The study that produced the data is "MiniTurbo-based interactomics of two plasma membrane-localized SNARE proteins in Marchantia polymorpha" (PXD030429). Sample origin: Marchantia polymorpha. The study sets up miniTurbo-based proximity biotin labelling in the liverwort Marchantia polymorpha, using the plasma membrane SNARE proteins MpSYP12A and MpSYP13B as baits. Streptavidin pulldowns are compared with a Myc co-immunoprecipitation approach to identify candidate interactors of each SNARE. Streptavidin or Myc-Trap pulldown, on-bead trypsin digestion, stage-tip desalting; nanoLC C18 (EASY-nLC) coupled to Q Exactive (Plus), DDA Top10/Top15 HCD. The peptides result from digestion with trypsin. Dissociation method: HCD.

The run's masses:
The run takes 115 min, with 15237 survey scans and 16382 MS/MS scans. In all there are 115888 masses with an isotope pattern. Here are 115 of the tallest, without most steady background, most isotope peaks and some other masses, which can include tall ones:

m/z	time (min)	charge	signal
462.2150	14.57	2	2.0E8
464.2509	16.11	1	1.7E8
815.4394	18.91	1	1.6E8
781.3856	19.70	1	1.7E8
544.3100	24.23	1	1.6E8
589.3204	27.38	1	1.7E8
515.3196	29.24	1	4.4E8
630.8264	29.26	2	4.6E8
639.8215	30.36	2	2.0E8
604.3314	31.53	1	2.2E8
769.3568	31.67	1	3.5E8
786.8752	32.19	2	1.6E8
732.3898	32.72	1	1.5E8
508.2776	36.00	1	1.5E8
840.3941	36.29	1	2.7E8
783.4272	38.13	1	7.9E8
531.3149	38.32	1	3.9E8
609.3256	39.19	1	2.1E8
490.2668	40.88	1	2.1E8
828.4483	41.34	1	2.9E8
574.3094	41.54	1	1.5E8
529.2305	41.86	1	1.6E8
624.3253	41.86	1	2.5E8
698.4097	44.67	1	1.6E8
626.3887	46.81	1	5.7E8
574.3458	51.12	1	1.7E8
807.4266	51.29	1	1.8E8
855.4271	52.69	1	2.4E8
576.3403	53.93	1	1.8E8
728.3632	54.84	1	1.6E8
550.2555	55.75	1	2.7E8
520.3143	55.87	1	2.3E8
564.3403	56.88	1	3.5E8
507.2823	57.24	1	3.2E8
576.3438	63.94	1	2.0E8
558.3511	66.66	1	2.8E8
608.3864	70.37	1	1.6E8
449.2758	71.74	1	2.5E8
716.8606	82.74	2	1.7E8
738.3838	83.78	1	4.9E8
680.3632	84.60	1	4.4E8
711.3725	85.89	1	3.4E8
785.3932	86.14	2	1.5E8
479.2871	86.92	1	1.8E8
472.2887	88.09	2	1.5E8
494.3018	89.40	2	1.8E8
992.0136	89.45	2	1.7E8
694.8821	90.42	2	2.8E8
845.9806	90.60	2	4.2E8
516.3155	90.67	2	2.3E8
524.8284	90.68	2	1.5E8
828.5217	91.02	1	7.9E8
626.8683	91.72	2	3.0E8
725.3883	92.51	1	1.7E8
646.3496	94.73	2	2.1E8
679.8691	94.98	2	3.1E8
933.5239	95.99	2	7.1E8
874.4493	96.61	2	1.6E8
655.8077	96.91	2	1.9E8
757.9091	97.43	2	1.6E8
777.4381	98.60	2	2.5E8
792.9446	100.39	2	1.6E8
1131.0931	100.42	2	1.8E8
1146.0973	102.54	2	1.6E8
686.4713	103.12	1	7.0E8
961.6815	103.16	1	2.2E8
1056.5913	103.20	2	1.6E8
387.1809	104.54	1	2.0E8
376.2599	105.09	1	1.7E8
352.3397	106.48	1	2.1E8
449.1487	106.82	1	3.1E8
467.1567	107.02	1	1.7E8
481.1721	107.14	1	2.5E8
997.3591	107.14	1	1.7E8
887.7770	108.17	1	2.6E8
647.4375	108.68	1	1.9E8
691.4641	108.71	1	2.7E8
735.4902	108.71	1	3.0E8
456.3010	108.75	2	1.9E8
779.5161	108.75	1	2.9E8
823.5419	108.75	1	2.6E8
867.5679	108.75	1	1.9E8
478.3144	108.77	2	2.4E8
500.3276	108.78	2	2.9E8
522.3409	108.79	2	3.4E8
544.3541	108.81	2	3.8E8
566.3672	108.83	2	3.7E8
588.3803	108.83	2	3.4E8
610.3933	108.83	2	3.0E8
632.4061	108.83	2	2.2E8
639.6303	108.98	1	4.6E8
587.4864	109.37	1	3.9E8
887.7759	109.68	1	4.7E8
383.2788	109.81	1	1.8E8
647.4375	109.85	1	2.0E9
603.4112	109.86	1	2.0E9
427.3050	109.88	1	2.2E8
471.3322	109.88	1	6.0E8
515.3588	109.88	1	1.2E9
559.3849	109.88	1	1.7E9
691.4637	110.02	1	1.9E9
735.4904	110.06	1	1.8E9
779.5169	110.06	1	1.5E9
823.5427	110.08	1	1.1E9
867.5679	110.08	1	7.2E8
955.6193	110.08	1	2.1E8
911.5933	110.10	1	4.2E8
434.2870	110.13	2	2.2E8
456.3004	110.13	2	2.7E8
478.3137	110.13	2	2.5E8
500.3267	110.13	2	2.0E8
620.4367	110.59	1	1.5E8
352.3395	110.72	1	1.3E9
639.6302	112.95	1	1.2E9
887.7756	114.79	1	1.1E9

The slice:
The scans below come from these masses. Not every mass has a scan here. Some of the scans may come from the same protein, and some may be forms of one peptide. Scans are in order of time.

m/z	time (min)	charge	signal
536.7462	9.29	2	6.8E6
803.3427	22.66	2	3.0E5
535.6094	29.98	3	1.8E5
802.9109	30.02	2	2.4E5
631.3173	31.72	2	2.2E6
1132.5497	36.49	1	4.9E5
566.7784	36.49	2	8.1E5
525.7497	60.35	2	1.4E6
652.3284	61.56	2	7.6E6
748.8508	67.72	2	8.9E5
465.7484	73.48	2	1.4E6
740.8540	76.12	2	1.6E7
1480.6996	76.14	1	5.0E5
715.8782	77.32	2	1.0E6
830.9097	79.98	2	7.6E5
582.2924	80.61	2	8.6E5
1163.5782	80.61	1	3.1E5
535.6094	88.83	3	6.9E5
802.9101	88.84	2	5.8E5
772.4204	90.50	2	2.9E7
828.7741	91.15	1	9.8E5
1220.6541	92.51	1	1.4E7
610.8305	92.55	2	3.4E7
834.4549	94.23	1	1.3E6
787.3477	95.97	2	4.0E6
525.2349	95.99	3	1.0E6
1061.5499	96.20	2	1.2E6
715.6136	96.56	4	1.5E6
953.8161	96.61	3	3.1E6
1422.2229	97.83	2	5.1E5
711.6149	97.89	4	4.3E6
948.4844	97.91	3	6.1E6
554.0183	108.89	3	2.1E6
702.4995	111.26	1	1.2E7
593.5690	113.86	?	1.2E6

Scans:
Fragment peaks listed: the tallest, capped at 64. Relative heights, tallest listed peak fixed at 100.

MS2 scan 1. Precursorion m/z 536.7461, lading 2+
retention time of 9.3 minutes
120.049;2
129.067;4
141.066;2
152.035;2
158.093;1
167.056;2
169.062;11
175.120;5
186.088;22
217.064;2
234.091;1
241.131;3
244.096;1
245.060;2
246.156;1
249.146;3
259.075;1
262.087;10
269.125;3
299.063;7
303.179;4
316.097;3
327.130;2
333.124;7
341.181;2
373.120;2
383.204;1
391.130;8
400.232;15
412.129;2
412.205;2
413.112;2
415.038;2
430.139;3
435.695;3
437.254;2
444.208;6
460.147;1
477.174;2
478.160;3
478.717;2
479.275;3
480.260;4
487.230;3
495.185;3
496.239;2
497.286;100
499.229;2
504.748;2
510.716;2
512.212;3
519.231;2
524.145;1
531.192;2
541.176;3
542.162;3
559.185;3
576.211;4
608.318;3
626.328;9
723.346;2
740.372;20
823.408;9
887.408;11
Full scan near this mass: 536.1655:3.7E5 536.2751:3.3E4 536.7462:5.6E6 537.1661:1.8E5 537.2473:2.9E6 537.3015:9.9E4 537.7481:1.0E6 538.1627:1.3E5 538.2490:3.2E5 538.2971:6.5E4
Ion assignments: 175.120 y1 +R, 246.156 y2 +A, 303.179 y3 +G, 400.232 y4 +P, 497.286 y5 +P, 249.146 y5²⁺, 626.328 y6 +E, 740.372 y7 +N, 887.408 y8 +M[Oxidation], 444.208 y8²⁺, 186.088 b2 +GQ, 333.124 b3 +M[Oxidation], 576.211 b5 +NE, 383.204 y4-NH3, 480.260 y5-NH3, 608.318 y6-H2O, 723.346 y7-NH3, 823.408 y8-CH4SO, 435.695 y8-NH3²⁺, 499.229 y9-H2O²⁺, 169.062 b2-NH3, 269.125 b3-CH4SO, 316.097 b3-NH3, 430.139 b4-NH3, 512.212 b5-CH4SO, 559.185 b5-NH3, 158.093 a2, 504.748 precursor-CH4SO²⁺, 129.067 int. GA, 234.091 int. M[Oxidation]N-CO, 244.096 int. NE, 262.087 int. M[Oxidation]N, 373.120 int. M[Oxidation]NE-H2O, 391.130 int. M[Oxidation]NE
Proposed sequence: GQM[Oxidation]NEPPGAR - confident

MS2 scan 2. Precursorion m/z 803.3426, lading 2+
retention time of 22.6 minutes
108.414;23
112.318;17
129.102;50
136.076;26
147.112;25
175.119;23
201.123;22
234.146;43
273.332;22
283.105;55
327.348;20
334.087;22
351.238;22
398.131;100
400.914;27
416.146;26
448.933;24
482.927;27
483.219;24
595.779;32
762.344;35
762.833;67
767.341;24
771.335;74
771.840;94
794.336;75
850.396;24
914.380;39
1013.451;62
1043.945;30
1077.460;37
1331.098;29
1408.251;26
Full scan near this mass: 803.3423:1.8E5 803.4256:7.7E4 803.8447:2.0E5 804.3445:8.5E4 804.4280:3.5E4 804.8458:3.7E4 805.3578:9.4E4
Ion assignments: 147.112 y1 +K, 234.146 y2 +S, 914.380 y7, 1077.460 y8 +Y, 595.779 y9²⁺ +L, 416.146 b4, 129.102 y1-H2O, 850.396 y7-CH4SO, 283.105 b3-H2O, 398.131 b4-H2O, 794.336 precursor-H2O²⁺, 136.076 immonium Y
Proposed sequence: EGNDLYM[Oxidation]EM[Oxidation]KESK - fairly confident

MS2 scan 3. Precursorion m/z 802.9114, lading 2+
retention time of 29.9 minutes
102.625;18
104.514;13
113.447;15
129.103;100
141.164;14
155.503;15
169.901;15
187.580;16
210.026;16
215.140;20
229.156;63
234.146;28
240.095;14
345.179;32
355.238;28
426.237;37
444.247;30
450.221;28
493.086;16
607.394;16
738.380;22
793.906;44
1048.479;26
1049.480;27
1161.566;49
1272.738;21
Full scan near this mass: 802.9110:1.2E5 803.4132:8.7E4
Ion assignments: 234.146 y2 +SK, 450.221 y4 +SE, 1048.479 y9, 1161.566 y10 +I, 738.380 y13²⁺ +SKV, 345.179 b3 +ESK, 444.247 b4 +V, 129.103 y1-H2O, 426.237 b4-H2O, 793.906 precursor-H2O²⁺, 1049.480 y9 iso1
Proposed sequence: ESKVINEQNISESK - fairly confident

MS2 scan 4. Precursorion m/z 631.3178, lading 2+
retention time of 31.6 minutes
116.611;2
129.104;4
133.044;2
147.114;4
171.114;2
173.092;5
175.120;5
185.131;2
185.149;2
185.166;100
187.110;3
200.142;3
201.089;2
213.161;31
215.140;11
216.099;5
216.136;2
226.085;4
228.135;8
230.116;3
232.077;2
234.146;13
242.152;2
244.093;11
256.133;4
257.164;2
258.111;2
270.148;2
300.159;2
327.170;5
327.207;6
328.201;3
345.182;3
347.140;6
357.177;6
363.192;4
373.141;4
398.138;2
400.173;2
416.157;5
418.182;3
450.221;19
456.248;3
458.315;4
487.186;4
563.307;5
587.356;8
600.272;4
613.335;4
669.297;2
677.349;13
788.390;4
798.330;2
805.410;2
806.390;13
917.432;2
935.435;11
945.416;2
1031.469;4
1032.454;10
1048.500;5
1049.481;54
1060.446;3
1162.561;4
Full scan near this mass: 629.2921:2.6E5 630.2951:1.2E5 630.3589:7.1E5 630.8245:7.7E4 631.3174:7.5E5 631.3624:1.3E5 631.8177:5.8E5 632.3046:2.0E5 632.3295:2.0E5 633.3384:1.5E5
Ion assignments: 147.114 y1 +K, 234.146 y2 +S, 363.192 y3 +E, 450.221 y4 +S, 563.307 y5 +I, 677.349 y6 +N, 806.390 y7 +Q[Deamidated], 935.435 y8 +E, 1049.481 y9 +N, 1162.561 y10 +I, 213.161 b2 +VI, 327.207 b3 +N, 456.248 b4 +E, 129.104 y1-H2O, 216.136 y2-H2O, 345.182 y3-H2O, 788.390 y7-H2O, 917.432 y8-H2O, 1031.469 y9-H2O, 1032.454 y9-NH3, 185.166 a2, 200.142 int. IN-CO, 216.099 int. NE-CO, 226.085 int. NE-H2O, 228.135 int. IN, 244.093 int. NE, 357.177 int. INE
Proposed sequence: VINEQ[Deamidated]NISESK - confident

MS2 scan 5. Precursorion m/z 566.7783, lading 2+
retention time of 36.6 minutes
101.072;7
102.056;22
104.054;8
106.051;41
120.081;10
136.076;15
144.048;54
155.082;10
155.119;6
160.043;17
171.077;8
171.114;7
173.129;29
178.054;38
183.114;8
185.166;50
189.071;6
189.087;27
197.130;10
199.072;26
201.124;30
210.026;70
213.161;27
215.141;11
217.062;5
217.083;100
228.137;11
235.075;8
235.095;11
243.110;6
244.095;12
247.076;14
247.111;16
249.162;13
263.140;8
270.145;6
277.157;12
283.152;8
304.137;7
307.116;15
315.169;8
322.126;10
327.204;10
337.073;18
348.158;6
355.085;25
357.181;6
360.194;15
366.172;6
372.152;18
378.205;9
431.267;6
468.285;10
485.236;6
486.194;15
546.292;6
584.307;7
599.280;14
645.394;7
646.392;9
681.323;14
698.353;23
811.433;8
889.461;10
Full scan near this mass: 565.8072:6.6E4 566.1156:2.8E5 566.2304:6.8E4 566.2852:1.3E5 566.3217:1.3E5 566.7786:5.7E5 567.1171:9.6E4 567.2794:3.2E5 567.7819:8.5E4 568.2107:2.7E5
Ion assignments: 106.051 y1 +S, 235.095 y2 +E, 322.126 y3 +S, 213.161 b2 +VI, 327.204 b3 +N, 584.307 b5 +EQ, 698.353 b6 +N, 811.433 b7 +I, 217.083 y2-H2O, 681.323 b6-NH3, 185.166 a2, 315.169 int. NIS, 357.181 int. INE, 372.152 int. NEQ, 485.236 int. INEQ, 486.194 int. NEQN, 101.072 immonium Q, 102.056 immonium E
Proposed sequence: VINEQNISES - confident

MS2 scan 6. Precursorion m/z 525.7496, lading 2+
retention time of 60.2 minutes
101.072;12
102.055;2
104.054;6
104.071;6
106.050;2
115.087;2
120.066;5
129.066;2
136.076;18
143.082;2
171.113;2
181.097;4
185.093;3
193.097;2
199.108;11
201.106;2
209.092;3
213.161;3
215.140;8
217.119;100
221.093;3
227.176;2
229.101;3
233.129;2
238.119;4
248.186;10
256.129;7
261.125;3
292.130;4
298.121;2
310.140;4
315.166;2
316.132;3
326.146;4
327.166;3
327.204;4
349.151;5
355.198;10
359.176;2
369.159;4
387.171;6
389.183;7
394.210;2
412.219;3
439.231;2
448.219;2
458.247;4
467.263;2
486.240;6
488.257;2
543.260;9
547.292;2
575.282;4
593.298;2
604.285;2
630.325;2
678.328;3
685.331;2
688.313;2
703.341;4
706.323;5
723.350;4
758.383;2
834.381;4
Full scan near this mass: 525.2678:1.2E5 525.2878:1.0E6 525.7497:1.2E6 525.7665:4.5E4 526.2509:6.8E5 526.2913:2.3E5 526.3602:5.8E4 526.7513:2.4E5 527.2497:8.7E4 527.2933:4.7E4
Ion assignments: 120.066 y1 +T, 217.119 y2 +P, 229.101 b2 +MP, 316.132 b3 +S, 387.171 b4 +A, 486.240 b5 +V, 543.260 b6 +G, 706.323 b7 +Y, 834.381 b8 +Q, 102.055 y1-H2O, 199.108 y2-H2O, 327.166 y3-H2O, 298.121 b3-H2O, 369.159 b4-H2O, 688.313 b7-H2O, 201.106 a2, 359.176 a4, 458.247 a5, 678.328 a7, 171.113 int. AV, 185.093 int. PS, 193.097 int. GY-CO, 221.093 int. GY, 238.119 int. PSA-H2O, 256.129 int. PSA, 292.130 int. YQ, 315.166 int. SAVG, 349.151 int. GYQ, 355.198 int. PSAV, 389.183 int. YQP, 412.219 int. PSAVG, 448.219 int. VGYQ, 575.282 int. PSAVGY, 101.072 immonium Q, 104.054 immonium M, 136.076 immonium Y
Proposed sequence: MPSAVGYQPT - confident

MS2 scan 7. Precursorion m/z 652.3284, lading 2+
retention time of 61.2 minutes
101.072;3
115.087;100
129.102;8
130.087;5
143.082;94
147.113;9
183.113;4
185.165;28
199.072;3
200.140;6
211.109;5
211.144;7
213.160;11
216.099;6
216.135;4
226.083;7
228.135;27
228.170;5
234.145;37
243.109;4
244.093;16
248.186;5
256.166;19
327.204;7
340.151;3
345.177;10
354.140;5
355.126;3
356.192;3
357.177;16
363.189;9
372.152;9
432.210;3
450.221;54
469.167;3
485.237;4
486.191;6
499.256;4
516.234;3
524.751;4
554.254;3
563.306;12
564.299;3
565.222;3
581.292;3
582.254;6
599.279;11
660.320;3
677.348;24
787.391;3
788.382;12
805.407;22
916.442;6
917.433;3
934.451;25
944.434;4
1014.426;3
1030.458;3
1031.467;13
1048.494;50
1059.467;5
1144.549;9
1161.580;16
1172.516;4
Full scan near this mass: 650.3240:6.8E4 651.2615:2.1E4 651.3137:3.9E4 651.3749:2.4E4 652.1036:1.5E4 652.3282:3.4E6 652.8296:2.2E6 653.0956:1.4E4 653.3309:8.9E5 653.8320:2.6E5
Compared with scan 4, this peptide measures about 42.02 Da heavier. Recurring here: that scan's y1, y2, y3, y4, y5 and y6.
Ion assignments: 147.113 y1 +K, 234.145 y2 +S, 363.189 y3 +E, 450.221 y4 +S, 563.306 y5 +I, 677.348 y6 +N, 805.407 y7 +Q, 934.451 y8 +E, 1048.494 y9 +N, 524.751 y9²⁺, 1161.580 y10 +I, 581.292 y10²⁺, 143.082 b1 +[Carbamyl]-V, 256.166 b2 +I, 499.256 b4 +NE, 129.102 y1-H2O, 130.087 y1-NH3, 216.135 y2-H2O, 345.177 y3-H2O, 432.210 y4-H2O, 660.320 y6-NH3, 787.391 y7-H2O, 788.382 y7-NH3, 916.442 y8-H2O, 917.433 y8-NH3, 1031.467 y9-NH3, 516.234 y9-NH3²⁺, 1144.549 y10-NH3, 115.087 a1, 228.170 a2, 200.140 int. IN-CO, 216.099 int. NE-CO, 226.083 int. NE-H2O, 228.135 int. IN, 243.109 int. QN, 244.093 int. NE, 354.140 int. NEQ-H2O, 356.192 int. QNI, 357.177 int. INE, 372.152 int. NEQ, 485.237 int. INEQ, 101.072 immonium Q
Proposed sequence: [Carbamyl]-VINEQNISESK - fairly confident

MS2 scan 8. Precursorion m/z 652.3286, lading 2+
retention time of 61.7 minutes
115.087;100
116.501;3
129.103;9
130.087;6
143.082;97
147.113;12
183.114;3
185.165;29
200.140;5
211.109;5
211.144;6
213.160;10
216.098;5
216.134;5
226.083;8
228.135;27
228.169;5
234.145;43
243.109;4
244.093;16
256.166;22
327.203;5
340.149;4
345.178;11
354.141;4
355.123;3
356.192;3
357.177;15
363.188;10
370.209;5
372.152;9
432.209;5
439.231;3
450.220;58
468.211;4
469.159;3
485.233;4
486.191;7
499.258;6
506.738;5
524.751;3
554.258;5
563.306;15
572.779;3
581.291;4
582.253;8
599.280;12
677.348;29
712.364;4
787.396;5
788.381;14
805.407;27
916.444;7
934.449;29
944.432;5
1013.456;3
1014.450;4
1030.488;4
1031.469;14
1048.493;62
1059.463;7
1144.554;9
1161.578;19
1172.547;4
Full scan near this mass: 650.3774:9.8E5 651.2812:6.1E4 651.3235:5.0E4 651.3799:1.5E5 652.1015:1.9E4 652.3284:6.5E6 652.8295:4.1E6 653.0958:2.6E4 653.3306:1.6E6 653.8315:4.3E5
Same precursor as scan 7. Recurring here: scan 7's y5, y6, y7, y8, y9, y9²⁺, y10 and y10²⁺.
Ion assignments: 147.113 y1 +K, 234.145 y2 +S, 363.188 y3 +E, 450.220 y4 +S, 563.306 y5 +I, 677.348 y6 +N, 805.407 y7 +Q, 934.449 y8 +E, 1048.493 y9 +N, 524.751 y9²⁺, 1161.578 y10 +I, 581.291 y10²⁺, 143.082 b1 +[Carbamyl]-V, 256.166 b2 +I, 370.209 b3 +N, 499.258 b4 +E, 129.103 y1-H2O, 130.087 y1-NH3, 216.134 y2-H2O, 345.178 y3-H2O, 432.209 y4-H2O, 787.396 y7-H2O, 788.381 y7-NH3, 916.444 y8-H2O, 1030.488 y9-H2O, 1031.469 y9-NH3, 1144.554 y10-NH3, 572.779 y10-NH3²⁺, 115.087 a1, 228.169 a2, 200.140 int. IN-CO, 216.098 int. NE-CO, 226.083 int. NE-H2O, 228.135 int. IN, 243.109 int. QN, 244.093 int. NE, 354.141 int. NEQ-H2O, 356.192 int. QNI, 357.177 int. INE, 372.152 int. NEQ, 485.233 int. INEQ
Proposed sequence: [Carbamyl]-VINEQNISESK - leaning

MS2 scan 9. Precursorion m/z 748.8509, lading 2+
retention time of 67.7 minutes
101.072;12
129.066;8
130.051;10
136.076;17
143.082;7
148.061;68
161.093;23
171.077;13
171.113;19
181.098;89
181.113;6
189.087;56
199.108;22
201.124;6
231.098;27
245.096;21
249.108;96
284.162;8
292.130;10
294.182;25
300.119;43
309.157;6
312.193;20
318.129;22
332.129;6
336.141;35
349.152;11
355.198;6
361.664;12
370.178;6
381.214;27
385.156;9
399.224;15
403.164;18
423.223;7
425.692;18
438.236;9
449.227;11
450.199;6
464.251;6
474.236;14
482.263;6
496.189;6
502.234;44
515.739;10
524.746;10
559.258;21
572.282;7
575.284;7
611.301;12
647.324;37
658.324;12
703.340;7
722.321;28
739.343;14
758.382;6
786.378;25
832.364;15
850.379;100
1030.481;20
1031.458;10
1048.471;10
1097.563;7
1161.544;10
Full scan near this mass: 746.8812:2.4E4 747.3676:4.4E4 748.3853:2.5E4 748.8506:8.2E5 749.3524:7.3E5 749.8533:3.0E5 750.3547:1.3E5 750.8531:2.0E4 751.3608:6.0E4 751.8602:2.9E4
Ion assignments: 148.061 y1 +E, 249.108 y2 +T, 336.141 y3 +S, 449.227 y4 +L, 647.324 y6 +PT, 245.096 b2 +M[Oxidation]P, 332.129 b3 +S, 403.164 b4 +A, 502.234 b5 +V, 559.258 b6 +G, 722.321 b7 +Y, 850.379 b8 +Q, 1048.471 b10 +PT, 130.051 y1-H2O, 231.098 y2-H2O, 318.129 y3-H2O, 181.098 b2-CH4SO, 385.156 b4-H2O, 438.236 b5-CH4SO, 658.324 b7-CH4SO, 786.378 b8-CH4SO, 832.364 b8-H2O, 1030.481 b10-H2O, 1031.458 b10-NH3, 1097.563 b11-CH4SO, 474.236 a5, 161.093 int. ST-CO, 171.077 int. ST-H2O, 171.113 int. AV, 189.087 int. ST, 199.108 int. PT, 201.124 int. LS, 292.130 int. YQ, 294.182 int. PTL-H2O, 312.193 int. PTL, 349.152 int. GYQ, 355.198 int. PSAV, 399.224 int. PTLS, 575.284 int. PSAVGY, 101.072 immonium Q, 136.076 immonium Y
Proposed sequence: M[Oxidation]PSAVGYQPTLSTE - confident

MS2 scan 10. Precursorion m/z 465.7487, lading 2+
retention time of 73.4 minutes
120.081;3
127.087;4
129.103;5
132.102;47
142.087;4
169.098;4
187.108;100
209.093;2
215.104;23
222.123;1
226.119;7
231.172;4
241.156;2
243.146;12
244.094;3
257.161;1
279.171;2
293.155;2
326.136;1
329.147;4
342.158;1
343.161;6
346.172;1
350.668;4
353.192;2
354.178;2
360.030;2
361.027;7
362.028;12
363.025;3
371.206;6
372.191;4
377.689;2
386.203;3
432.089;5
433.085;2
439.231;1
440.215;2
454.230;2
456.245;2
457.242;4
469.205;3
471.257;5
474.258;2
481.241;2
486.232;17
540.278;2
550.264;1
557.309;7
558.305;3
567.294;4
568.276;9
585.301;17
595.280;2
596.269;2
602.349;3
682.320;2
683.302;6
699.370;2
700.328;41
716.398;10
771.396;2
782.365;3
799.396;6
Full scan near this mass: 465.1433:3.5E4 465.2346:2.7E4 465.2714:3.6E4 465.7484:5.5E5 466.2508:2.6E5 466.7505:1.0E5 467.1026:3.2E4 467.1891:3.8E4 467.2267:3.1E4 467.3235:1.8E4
Ion assignments: 132.102 y1 +L, 231.172 y2 +V, 474.258 y4 +QD, 602.349 y5 +K, 716.398 y6 +N, 215.104 b2 +DV, 329.147 b3 +N, 457.242 b4 +K, 585.301 b5 +Q, 293.155 b5²⁺, 700.328 b6 +D, 350.668 b6²⁺, 799.396 b7 +V, 456.245 y4-H2O, 699.370 y6-NH3, 439.231 b4-H2O, 440.215 b4-NH3, 567.294 b5-H2O, 568.276 b5-NH3, 682.320 b6-H2O, 683.302 b6-NH3, 342.158 b6-NH3²⁺, 782.365 b7-NH3, 187.108 a2, 557.309 a5, 243.146 int. NK, 244.094 int. QD, 257.161 int. KQ, 343.161 int. QDV, 371.206 int. NKQ, 372.191 int. KQD, 471.257 int. KQDV, 486.232 int. NKQD
Proposed sequence: DVNKQDVL - confident

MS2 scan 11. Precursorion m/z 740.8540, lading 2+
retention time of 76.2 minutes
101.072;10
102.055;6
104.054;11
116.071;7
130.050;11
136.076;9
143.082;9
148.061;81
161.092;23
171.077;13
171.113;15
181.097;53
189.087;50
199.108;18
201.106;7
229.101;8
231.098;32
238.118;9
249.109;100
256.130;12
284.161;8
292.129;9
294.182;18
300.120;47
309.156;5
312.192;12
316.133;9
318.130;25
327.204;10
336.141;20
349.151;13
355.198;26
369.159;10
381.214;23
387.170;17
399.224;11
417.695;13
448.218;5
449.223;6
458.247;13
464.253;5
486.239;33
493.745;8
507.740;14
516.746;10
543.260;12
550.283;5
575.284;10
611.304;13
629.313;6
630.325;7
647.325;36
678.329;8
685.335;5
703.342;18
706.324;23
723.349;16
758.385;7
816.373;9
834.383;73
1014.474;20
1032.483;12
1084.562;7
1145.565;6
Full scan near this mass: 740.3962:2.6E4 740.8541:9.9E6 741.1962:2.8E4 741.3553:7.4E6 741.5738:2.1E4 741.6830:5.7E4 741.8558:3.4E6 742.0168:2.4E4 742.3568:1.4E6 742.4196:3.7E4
Against scan 9, this peptide measures about 15.99 Da lighter. Shared peaks include that scan's y1, y2, y3, y4 and y6. Shifted by that mass: that scan's b2 to 229.101, b3 to 316.133, b4 to 387.170, b5 to 486.239, b6 to 543.260.
Ion assignments: 148.061 y1 +E, 249.109 y2 +T, 336.141 y3 +S, 449.223 y4 +L, 647.325 y6 +PT, 229.101 b2 +MP, 316.133 b3 +S, 387.170 b4 +A, 486.239 b5 +V, 543.260 b6 +G, 706.324 b7 +Y, 834.383 b8 +Q, 1032.483 b10 +PT, 1145.565 b11 +L, 130.050 y1-H2O, 231.098 y2-H2O, 318.130 y3-H2O, 629.313 y6-H2O, 369.159 b4-H2O, 816.373 b8-H2O, 1014.474 b10-H2O, 201.106 a2, 458.247 a5, 678.329 a7, 161.092 int. ST-CO, 171.077 int. ST-H2O, 171.113 int. AV, 181.097 int. PT-H2O, 189.087 int. ST, 199.108 int. PT, 238.118 int. PSA-H2O, 256.130 int. PSA, 292.129 int. YQ, 294.182 int. PTL-H2O, 312.192 int. PTL, 349.151 int. GYQ, 355.198 int. PSAV, 399.224 int. PTLS, 448.218 int. VGYQ, 575.284 int. PSAVGY, 101.072 immonium Q, 102.055 immonium E, 104.054 immonium M, 136.076 immonium Y
Proposed sequence: MPSAVGYQPTLSTE - confident

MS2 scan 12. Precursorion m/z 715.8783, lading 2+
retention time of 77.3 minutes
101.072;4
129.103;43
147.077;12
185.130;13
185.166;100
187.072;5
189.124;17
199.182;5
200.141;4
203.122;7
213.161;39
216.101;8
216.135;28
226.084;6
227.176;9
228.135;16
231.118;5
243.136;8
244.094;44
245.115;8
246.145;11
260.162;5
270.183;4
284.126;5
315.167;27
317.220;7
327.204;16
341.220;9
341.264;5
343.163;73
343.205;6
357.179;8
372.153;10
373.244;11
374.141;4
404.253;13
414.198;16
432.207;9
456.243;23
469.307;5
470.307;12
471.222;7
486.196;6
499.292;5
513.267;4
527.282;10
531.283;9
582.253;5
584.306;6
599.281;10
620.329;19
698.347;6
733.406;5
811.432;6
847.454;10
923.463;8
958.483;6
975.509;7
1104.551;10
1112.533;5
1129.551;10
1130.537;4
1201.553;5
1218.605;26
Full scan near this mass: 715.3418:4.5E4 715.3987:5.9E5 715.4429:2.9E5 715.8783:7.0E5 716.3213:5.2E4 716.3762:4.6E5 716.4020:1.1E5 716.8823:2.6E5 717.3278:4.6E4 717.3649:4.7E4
Relative to scan 5, this peptide measures about 298.20 Da heavier. Recurring here: scan 5's b2, b3, b5, b6 and b7. Shifted by that mass: that scan's y1 to 404.253 (y4 here), y3 to 620.329 (y6 here).
Ion assignments: 189.124 y2 +VA, 317.220 y3 +K, 404.253 y4 +S, 620.329 y6 +SE, 733.406 y7 +I, 847.454 y8 +N, 975.509 y9 +Q, 1104.551 y10 +E, 1218.605 y11 +N, 213.161 b2 +VI, 327.204 b3 +N, 456.243 b4 +E, 584.306 b5 +Q, 698.347 b6 +N, 811.432 b7 +I, 958.483 y9-NH3, 185.166 a2, 315.167 int. NIS, 357.179 int. INE, 372.153 int. NEQ, 432.207 int. SESK, 486.196 int. NEQN, 101.072 immonium Q
Proposed sequence: VINEQNISESKVA - confident

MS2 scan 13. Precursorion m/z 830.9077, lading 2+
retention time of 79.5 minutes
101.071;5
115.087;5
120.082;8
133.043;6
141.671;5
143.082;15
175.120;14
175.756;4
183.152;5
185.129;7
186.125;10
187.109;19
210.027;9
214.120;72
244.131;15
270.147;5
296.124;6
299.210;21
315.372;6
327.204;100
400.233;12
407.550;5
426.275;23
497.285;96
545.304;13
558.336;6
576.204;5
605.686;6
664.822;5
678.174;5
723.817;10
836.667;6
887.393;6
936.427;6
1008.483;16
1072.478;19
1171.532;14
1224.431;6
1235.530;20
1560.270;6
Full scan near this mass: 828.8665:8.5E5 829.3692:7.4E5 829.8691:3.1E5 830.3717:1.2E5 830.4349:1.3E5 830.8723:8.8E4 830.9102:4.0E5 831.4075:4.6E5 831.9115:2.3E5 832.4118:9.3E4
Compared with scan 1, this peptide measures about 588.32 Da heavier. Shared peaks include scan 1's y1, y4 and y5.
Ion assignments: 175.120 y1 +R, 400.233 y4 +PGA, 497.285 y5 +P, 1072.478 y10, 143.082 b1 +[Carbamyl]-V, 214.120 b2 +A, 327.204 b3 +L, 426.275 b4 +V, 115.087 a1, 186.125 a2, 299.210 a3, 185.129 int. AL, 101.071 immonium Q
Proposed sequence: [Carbamyl]-VALVYGQM[Oxidation]NEPPGAR - fairly confident

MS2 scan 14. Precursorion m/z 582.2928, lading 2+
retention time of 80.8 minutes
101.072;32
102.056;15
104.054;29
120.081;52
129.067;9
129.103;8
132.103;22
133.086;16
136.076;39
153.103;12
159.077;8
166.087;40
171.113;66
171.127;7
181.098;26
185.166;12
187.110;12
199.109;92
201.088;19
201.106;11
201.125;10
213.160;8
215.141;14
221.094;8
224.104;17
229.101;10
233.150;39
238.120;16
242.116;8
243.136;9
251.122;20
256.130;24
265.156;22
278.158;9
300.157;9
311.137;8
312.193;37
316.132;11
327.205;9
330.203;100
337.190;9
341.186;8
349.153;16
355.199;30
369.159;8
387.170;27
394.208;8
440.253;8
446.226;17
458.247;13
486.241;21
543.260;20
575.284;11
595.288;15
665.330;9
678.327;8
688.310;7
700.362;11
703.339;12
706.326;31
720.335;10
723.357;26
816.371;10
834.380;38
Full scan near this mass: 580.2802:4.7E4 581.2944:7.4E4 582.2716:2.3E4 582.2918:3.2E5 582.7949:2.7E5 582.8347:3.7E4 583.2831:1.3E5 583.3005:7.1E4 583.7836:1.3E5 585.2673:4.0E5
Compared with scan 6, this peptide measures about 113.09 Da heavier. The peaks in common include that scan's b2, b3, b4, b5, b6, b7 and b8. Moved by the same mass: scan 6's y1 to 233.150 (y2 here), y2 to 330.203 (y3 here).
Ion assignments: 132.103 y1 +L, 233.150 y2 +T, 330.203 y3 +P, 229.101 b2 +MP, 316.132 b3 +S, 387.170 b4 +A, 486.241 b5 +V, 543.260 b6 +G, 706.326 b7 +Y, 834.380 b8 +Q, 215.141 y2-H2O, 312.193 y3-H2O, 440.253 y4-H2O, 369.159 b4-H2O, 688.310 b7-H2O, 816.371 b8-H2O, 201.106 a2, 458.247 a5, 678.327 a7, 238.120 int. PSA-H2O, 256.130 int. PSA, 349.153 int. GYQ, 355.199 int. PSAV, 575.284 int. PSAVGY, 101.072 immonium Q, 104.054 immonium M, 136.076 immonium Y
Proposed sequence: MPSAVGYQPTL - confident

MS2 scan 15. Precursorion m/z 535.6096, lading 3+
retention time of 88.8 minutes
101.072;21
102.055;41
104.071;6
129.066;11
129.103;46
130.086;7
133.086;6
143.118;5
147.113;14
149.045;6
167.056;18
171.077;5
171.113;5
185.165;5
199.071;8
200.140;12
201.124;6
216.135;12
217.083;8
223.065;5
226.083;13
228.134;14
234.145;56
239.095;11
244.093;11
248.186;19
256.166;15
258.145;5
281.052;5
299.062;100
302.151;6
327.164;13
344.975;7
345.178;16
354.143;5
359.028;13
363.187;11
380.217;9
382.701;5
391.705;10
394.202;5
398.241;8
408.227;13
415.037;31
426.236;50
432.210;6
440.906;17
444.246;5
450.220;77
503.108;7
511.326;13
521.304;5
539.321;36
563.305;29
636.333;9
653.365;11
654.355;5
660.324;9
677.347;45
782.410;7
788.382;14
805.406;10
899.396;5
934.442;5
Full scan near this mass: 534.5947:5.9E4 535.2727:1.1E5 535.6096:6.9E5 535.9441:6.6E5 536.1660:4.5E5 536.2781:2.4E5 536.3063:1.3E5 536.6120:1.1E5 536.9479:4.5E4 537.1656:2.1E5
The same neutral mass as scan 3, at another charge, but 59 min later. Shared peaks include that scan's b3, b4, y2 and y4.
Ion assignments: 147.113 y1 +K, 234.145 y2 +S, 363.187 y3 +E, 450.220 y4 +S, 563.305 y5 +I, 677.347 y6 +N, 805.406 y7 +Q, 934.442 y8 +E, 217.083 b2 +ES, 345.178 b3 +K, 444.246 b4 +V, 129.103 y1-H2O, 130.086 y1-NH3, 216.135 y2-H2O, 432.210 y4-H2O, 660.324 y6-NH3, 788.382 y7-NH3, 394.202 y7-H2O²⁺, 199.071 b2-H2O, 327.164 b3-H2O, 426.236 b4-H2O, 539.321 b5-H2O, 653.365 b6-H2O, 782.410 b7-H2O, 391.705 b7-H2O²⁺, 102.055 a1, 200.140 int. IN-CO, 201.124 int. IS, 226.083 int. NE-H2O, 228.134 int. IN, 244.093 int. NE, 101.072 immonium Q
Proposed sequence: ESKVINEQNISESK - confident

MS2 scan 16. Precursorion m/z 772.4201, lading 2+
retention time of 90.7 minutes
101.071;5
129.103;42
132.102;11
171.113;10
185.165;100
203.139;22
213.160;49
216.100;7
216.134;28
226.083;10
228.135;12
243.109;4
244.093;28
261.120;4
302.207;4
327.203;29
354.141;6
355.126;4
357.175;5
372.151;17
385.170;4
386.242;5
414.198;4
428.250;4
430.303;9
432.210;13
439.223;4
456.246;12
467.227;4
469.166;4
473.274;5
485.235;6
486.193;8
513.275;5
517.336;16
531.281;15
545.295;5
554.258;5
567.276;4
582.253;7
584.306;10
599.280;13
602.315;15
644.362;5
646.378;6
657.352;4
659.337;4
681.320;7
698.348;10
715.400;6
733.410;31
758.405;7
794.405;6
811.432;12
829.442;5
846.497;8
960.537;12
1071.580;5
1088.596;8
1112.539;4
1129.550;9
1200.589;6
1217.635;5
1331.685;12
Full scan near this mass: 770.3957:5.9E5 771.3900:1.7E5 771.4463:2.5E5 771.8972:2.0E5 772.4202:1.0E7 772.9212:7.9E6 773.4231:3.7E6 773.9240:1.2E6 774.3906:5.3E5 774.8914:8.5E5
Against scan 12, this peptide measures about 113.08 Da heavier. The peaks in common include scan 12's b2, b3, b4, b5, b6 and b7. Shifted by that mass: scan 12's y2 to 302.207 (y3 here), y3 to 430.303 (y4 here), y4 to 517.336 (y5 here), y6 to 733.410 (y7 here), y7 to 846.497 (y8 here).
Ion assignments: 132.102 y1 +L, 203.139 y2 +A, 302.207 y3 +V, 430.303 y4 +K, 517.336 y5 +S, 646.378 y6 +E, 733.410 y7 +S, 846.497 y8 +I, 960.537 y9 +N, 1088.596 y10 +Q, 1217.635 y11 +E, 1331.685 y12 +N, 213.160 b2 +VI, 327.203 b3 +N, 456.246 b4 +E, 584.306 b5 +Q, 698.348 b6 +N, 811.432 b7 +I, 715.400 y7-H2O, 439.223 b4-NH3, 567.276 b5-NH3, 681.320 b6-NH3, 794.405 b7-NH3, 185.165 a2, 428.250 a4, 171.113 int. VA, 216.100 int. NE-CO, 216.134 int. SK, 226.083 int. NE-H2O, 228.135 int. IN, 243.109 int. QN, 244.093 int. NE, 354.141 int. NEQ-H2O, 357.175 int. INE, 372.151 int. NEQ, 386.242 int. SKVA, 432.210 int. SESK, 485.235 int. INEQ, 486.193 int. NEQN, 101.071 immonium Q
Proposed sequence: VINEQNISESKVAL - confident

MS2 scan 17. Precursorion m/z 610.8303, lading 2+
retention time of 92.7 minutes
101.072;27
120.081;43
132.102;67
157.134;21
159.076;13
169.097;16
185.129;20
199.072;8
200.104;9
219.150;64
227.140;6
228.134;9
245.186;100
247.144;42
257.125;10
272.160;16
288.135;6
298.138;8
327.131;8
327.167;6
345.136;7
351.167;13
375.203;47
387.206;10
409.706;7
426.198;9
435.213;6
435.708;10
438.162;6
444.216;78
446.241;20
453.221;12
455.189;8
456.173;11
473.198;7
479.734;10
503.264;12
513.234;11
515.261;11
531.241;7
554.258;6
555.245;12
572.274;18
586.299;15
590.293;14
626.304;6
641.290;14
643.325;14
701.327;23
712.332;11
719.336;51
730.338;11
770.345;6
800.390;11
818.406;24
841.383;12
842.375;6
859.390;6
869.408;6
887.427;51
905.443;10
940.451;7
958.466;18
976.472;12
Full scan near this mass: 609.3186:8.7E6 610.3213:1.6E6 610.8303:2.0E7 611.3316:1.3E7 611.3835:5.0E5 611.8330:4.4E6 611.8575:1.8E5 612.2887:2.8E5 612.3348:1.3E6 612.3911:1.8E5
Ion assignments: 132.102 y1 +L, 245.186 y2 +L, 247.144 b2 +FV, 375.203 b3 +Q, 446.241 b4 +A, 503.264 b5 +G, 590.293 b6 +S, 719.336 b7 +E, 818.406 b8 +V, 905.443 b9 +S, 976.472 b10 +A, 701.327 b7-H2O, 800.390 b8-H2O, 887.427 b9-H2O, 958.466 b10-H2O, 219.150 a2, 157.134 int. AL-CO, 159.076 int. SA, 185.129 int. AL, 200.104 int. QA, 228.134 int. VQ, 257.125 int. QAG, 272.160 int. SAL, 101.072 immonium Q, 120.081 immonium F
Proposed sequence: FVQAGSEVSALL - confident

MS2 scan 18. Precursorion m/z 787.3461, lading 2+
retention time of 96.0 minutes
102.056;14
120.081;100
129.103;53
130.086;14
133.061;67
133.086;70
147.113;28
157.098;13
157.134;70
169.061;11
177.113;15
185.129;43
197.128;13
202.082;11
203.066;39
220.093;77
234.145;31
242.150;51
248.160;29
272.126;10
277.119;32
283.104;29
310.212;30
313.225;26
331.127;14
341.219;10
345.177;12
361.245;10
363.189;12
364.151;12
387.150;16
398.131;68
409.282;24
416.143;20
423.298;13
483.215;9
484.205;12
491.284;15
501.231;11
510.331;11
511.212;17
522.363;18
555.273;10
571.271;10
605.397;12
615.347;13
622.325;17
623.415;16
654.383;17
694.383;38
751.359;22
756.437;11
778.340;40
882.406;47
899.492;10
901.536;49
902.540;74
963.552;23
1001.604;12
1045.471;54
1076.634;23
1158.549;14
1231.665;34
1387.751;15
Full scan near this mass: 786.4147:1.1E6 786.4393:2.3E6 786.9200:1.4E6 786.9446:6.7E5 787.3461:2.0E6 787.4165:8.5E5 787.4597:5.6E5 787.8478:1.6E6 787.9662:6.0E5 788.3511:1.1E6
Relative to scan 2, the neutral mass is about 31.99 Da lighter. Recurring here: scan 2's b4, y1 and y2. Shifted by that mass: scan 2's y7 to 882.406, y8 to 1045.471.
Ion assignments: 147.113 y1 +K, 234.145 y2 +S, 363.189 y3 +E, 491.284 y4 +K, 622.325 y5 +M, 751.359 y6 +E, 882.406 y7 +M, 1045.471 y8 +Y, 1158.549 y9 +L, 416.143 b4, 129.103 y1-H2O, 130.086 y1-NH3, 345.177 y3-H2O, 571.271 y9-NH3²⁺, 169.061 b2-H2O, 283.104 b3-H2O, 398.131 b4-H2O, 511.212 b5-H2O, 102.056 a1, 778.340 precursor-H2O²⁺
Proposed sequence: EGNDLYMEMKESK - confident

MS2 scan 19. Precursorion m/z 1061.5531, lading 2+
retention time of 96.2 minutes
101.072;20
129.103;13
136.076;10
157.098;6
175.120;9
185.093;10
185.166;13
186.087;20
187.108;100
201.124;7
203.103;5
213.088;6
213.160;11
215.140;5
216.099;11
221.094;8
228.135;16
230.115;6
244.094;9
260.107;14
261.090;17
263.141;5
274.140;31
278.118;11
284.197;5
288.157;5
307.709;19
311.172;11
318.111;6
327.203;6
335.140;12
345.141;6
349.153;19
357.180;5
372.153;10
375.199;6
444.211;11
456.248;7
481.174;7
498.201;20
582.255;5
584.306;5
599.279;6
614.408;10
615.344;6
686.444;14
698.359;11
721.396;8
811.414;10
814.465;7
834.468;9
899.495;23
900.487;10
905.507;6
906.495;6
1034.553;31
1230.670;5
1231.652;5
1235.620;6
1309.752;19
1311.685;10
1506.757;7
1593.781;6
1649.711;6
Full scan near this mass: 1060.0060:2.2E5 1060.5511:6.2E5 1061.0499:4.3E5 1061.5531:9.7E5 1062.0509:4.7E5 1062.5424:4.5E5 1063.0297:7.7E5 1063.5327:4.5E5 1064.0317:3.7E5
Against scan 16, the neutral mass is about 578.27 Da heavier. Shared peaks include that scan's b2, b3, b4 and b5.
Ion assignments: 278.118 y2 +QM, 335.140 y3 +G, 498.201 y4 +Y, 213.160 b2 +VI, 327.203 b3 +N, 456.248 b4 +E, 584.306 b5 +Q, 260.107 y2-H2O, 261.090 y2-NH3, 318.111 y3-NH3, 481.174 y4-NH3, 185.166 a2, 101.072 immonium Q, 136.076 immonium Y
Proposed sequence: VINEQNISESKVALVYGQM - fairly confident

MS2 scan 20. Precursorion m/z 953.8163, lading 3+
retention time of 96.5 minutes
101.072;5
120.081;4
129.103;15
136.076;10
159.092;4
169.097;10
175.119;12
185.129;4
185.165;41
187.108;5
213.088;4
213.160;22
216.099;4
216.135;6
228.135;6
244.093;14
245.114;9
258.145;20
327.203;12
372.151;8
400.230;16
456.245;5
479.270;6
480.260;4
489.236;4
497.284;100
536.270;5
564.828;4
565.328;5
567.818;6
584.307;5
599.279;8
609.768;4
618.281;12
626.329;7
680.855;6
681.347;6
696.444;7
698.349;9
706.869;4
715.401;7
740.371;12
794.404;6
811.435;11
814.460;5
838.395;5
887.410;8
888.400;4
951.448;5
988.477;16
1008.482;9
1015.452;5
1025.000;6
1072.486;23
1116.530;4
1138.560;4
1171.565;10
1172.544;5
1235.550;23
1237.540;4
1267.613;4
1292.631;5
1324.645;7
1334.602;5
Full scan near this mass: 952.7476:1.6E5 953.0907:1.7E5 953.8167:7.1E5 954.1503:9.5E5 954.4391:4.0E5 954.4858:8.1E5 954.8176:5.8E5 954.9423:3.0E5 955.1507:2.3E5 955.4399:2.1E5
Compared with scan 1, the neutral mass is about 1786.95 Da heavier. Recurring here: that scan's y1, y4, y5, y6, y7 and y8.
Ion assignments: 175.119 y1 +R, 400.230 y4 +PGA, 497.284 y5 +P, 626.329 y6 +E, 740.371 y7 +N, 887.410 y8 +M[Oxidation], 1015.452 y9 +Q, 1072.486 y10 +G, 1235.550 y11 +Y, 618.281 y11²⁺, 1334.602 y12 +V, 1025.000 y19²⁺, 1138.560 y21²⁺ +NI, 213.160 b2 +VI, 327.203 b3 +N, 456.245 b4 +E, 584.307 b5 +Q, 698.349 b6 +N, 811.435 b7 +I, 706.869 b13²⁺, 480.260 y5-NH3, 1008.482 y10-CH4SO, 609.768 y11-NH3²⁺, 794.404 b7-NH3, 185.165 a2, 185.129 int. AL, 216.099 int. NE-CO, 216.135 int. SK, 228.135 int. IN, 244.093 int. NE, 372.151 int. NEQ, 101.072 immonium Q, 136.076 immonium Y
Proposed sequence: VINEQNISESKVALVYGQM[Oxidation]NEPPGAR - confident

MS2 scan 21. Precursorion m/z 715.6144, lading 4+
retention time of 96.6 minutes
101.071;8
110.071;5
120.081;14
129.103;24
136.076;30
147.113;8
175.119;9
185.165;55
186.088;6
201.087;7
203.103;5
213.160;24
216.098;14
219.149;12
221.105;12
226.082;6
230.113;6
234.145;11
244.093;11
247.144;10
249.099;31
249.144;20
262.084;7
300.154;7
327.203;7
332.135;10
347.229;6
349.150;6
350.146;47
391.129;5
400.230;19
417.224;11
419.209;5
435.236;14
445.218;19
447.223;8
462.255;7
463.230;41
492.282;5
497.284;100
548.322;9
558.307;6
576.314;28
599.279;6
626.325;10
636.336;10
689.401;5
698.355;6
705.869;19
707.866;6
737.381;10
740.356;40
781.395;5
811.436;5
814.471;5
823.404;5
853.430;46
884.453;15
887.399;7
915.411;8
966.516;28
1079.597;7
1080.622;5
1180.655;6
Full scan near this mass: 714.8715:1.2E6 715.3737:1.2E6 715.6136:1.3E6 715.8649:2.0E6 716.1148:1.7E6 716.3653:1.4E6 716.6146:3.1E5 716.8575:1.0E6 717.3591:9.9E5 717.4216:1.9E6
Same neutral mass as scan 20, in a different charge state and at about the same time. The peaks in common include that scan's b3, b6, b7, y1, y4, y5, y6 and y8.
Ion assignments: 175.119 y1 +R, 400.230 y4 +PGA, 497.284 y5 +P, 249.144 y5²⁺, 626.325 y6 +E, 887.399 y8 +M[Oxidation]N, 213.160 b2 +VI, 327.203 b3 +N, 698.355 b6 +EQN, 811.436 b7 +I, 823.404 y8-CH4SO, 185.165 a2, 349.150 int. YGQ, 391.129 int. M[Oxidation]NE, 101.071 immonium Q, 136.076 immonium Y
Proposed sequence: VINEQNISESKVALVYGQM[Oxidation]NEPPGAR - fairly confident

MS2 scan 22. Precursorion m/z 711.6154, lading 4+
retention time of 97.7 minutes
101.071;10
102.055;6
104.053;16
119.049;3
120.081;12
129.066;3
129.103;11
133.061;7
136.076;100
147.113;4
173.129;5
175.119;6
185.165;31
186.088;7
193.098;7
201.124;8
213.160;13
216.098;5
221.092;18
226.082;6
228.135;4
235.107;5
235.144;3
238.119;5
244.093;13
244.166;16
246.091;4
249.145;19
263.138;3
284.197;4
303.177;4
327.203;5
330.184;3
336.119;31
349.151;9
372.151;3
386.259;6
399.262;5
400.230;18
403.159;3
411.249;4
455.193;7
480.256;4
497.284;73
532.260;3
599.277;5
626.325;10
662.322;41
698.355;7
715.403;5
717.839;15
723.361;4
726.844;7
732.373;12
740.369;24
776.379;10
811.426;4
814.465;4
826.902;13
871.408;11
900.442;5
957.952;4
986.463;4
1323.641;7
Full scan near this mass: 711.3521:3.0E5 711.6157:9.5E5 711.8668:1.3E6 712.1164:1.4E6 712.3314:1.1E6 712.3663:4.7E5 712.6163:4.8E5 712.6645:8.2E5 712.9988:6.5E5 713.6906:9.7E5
Compared with scan 20, the neutral mass is about 15.99 Da lighter. The peaks in common include scan 20's b2, b3, b7, y1, y4, y5, y6 and y7. Shifted by that mass: that scan's y8 to 871.408.
Ion assignments: 175.119 y1 +R, 303.177 y3 +GA, 400.230 y4 +P, 497.284 y5 +P, 249.145 y5²⁺, 626.325 y6 +E, 740.369 y7 +N, 871.408 y8 +M, 213.160 b2 +VI, 327.203 b3 +N, 811.426 b7, 480.256 y5-NH3, 185.165 a2, 129.066 int. GA, 173.129 int. IS-CO, 186.088 int. GQ, 193.098 int. YG-CO, 201.124 int. IS, 216.098 int. NE-CO, 221.092 int. YG, 226.082 int. NE-H2O, 228.135 int. IN, 235.144 int. VY-CO, 244.093 int. NE, 246.091 int. MN, 263.138 int. VY, 284.197 int. VAL, 349.151 int. YGQ, 372.151 int. NEQ, 101.071 immonium Q, 102.055 immonium E, 104.053 immonium M, 136.076 immonium Y
Proposed sequence: VINEQNISESKVALVYGQMNEPPGAR - fairly confident

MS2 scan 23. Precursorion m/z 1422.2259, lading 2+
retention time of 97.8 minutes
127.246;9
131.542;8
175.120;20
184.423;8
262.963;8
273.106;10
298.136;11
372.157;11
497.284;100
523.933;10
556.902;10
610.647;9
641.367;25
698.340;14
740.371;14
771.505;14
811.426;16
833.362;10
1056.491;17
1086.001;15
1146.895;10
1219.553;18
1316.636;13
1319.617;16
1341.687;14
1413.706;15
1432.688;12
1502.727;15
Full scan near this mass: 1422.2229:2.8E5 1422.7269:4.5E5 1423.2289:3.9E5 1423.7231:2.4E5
The same neutral mass as scan 22, at another charge and at about the same time. The peaks in common include scan 22's b7, y1, y5 and y7.
Ion assignments: 175.120 y1 +R, 497.284 y5, 740.371 y7 +NE, 1056.491 y10 +GQM, 1219.553 y11 +Y, 1502.727 y14 +ALV, 698.340 b6, 811.426 b7 +I, 1341.687 b12, 1413.706 precursor-NH3²⁺
Proposed sequence: VINEQNISESKVALVYGQMNEPPGAR - fairly confident

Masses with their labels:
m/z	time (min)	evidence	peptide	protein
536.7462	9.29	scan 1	GQM[Oxidation]NEPPGAR	atpB
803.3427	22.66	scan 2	EGNDLYM[Oxidation]EM[Oxidation]KESK	atpB
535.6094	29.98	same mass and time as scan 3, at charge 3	ESKVINEQNISESK	atpB
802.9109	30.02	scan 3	ESKVINEQNISESK	atpB
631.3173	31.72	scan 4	VINEQ[Deamidated]NISESK	atpB
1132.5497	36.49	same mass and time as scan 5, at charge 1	VINEQNISES	atpB
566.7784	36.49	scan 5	VINEQNISES	atpB
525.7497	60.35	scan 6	MPSAVGYQPT	atpB
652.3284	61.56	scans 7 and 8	[Carbamyl]-VINEQNISESK	atpB
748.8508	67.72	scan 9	M[Oxidation]PSAVGYQPTLSTE	atpB
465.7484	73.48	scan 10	DVNKQDVL	atpB
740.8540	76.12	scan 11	MPSAVGYQPTLSTE	atpB
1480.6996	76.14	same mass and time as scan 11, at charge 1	MPSAVGYQPTLSTE	atpB
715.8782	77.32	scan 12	VINEQNISESKVA	atpB
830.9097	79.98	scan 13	[Carbamyl]-VALVYGQM[Oxidation]NEPPGAR	atpB
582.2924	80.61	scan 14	MPSAVGYQPTL	atpB
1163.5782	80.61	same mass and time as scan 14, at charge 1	MPSAVGYQPTL	atpB
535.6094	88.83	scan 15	ESKVINEQNISESK	atpB
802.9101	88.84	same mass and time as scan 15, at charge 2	ESKVINEQNISESK	atpB
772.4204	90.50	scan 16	VINEQNISESKVAL	atpB
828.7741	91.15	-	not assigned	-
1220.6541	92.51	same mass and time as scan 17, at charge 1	FVQAGSEVSALL	atpB
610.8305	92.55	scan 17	FVQAGSEVSALL	atpB
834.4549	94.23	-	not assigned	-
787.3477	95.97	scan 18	EGNDLYMEMKESK	atpB
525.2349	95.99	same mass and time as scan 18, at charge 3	EGNDLYMEMKESK	atpB
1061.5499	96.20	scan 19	VINEQNISESKVALVYGQM	atpB
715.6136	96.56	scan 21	VINEQNISESKVALVYGQM[Oxidation]NEPPGAR	atpB
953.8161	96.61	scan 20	VINEQNISESKVALVYGQM[Oxidation]NEPPGAR	atpB
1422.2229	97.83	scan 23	VINEQNISESKVALVYGQMNEPPGAR	atpB
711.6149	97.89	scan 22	VINEQNISESKVALVYGQMNEPPGAR	atpB
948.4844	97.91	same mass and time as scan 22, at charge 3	VINEQNISESKVALVYGQMNEPPGAR	atpB
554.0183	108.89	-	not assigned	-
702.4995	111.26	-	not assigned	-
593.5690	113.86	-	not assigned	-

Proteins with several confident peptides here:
- Scans 1, 2, 3, 4, 5, 6, 7, 9, 10, 11, 12, 13, 14, 15, 16, 17, 18, 19, 20, 21, 22 and 23: 15 peptides of ATP synthase subunit beta, chloroplastic (atpB, P06284). These scans cover residues 206-244, 260-267, 276-287 and 290-303 of its 492 residues. Scan 8 may belong here too.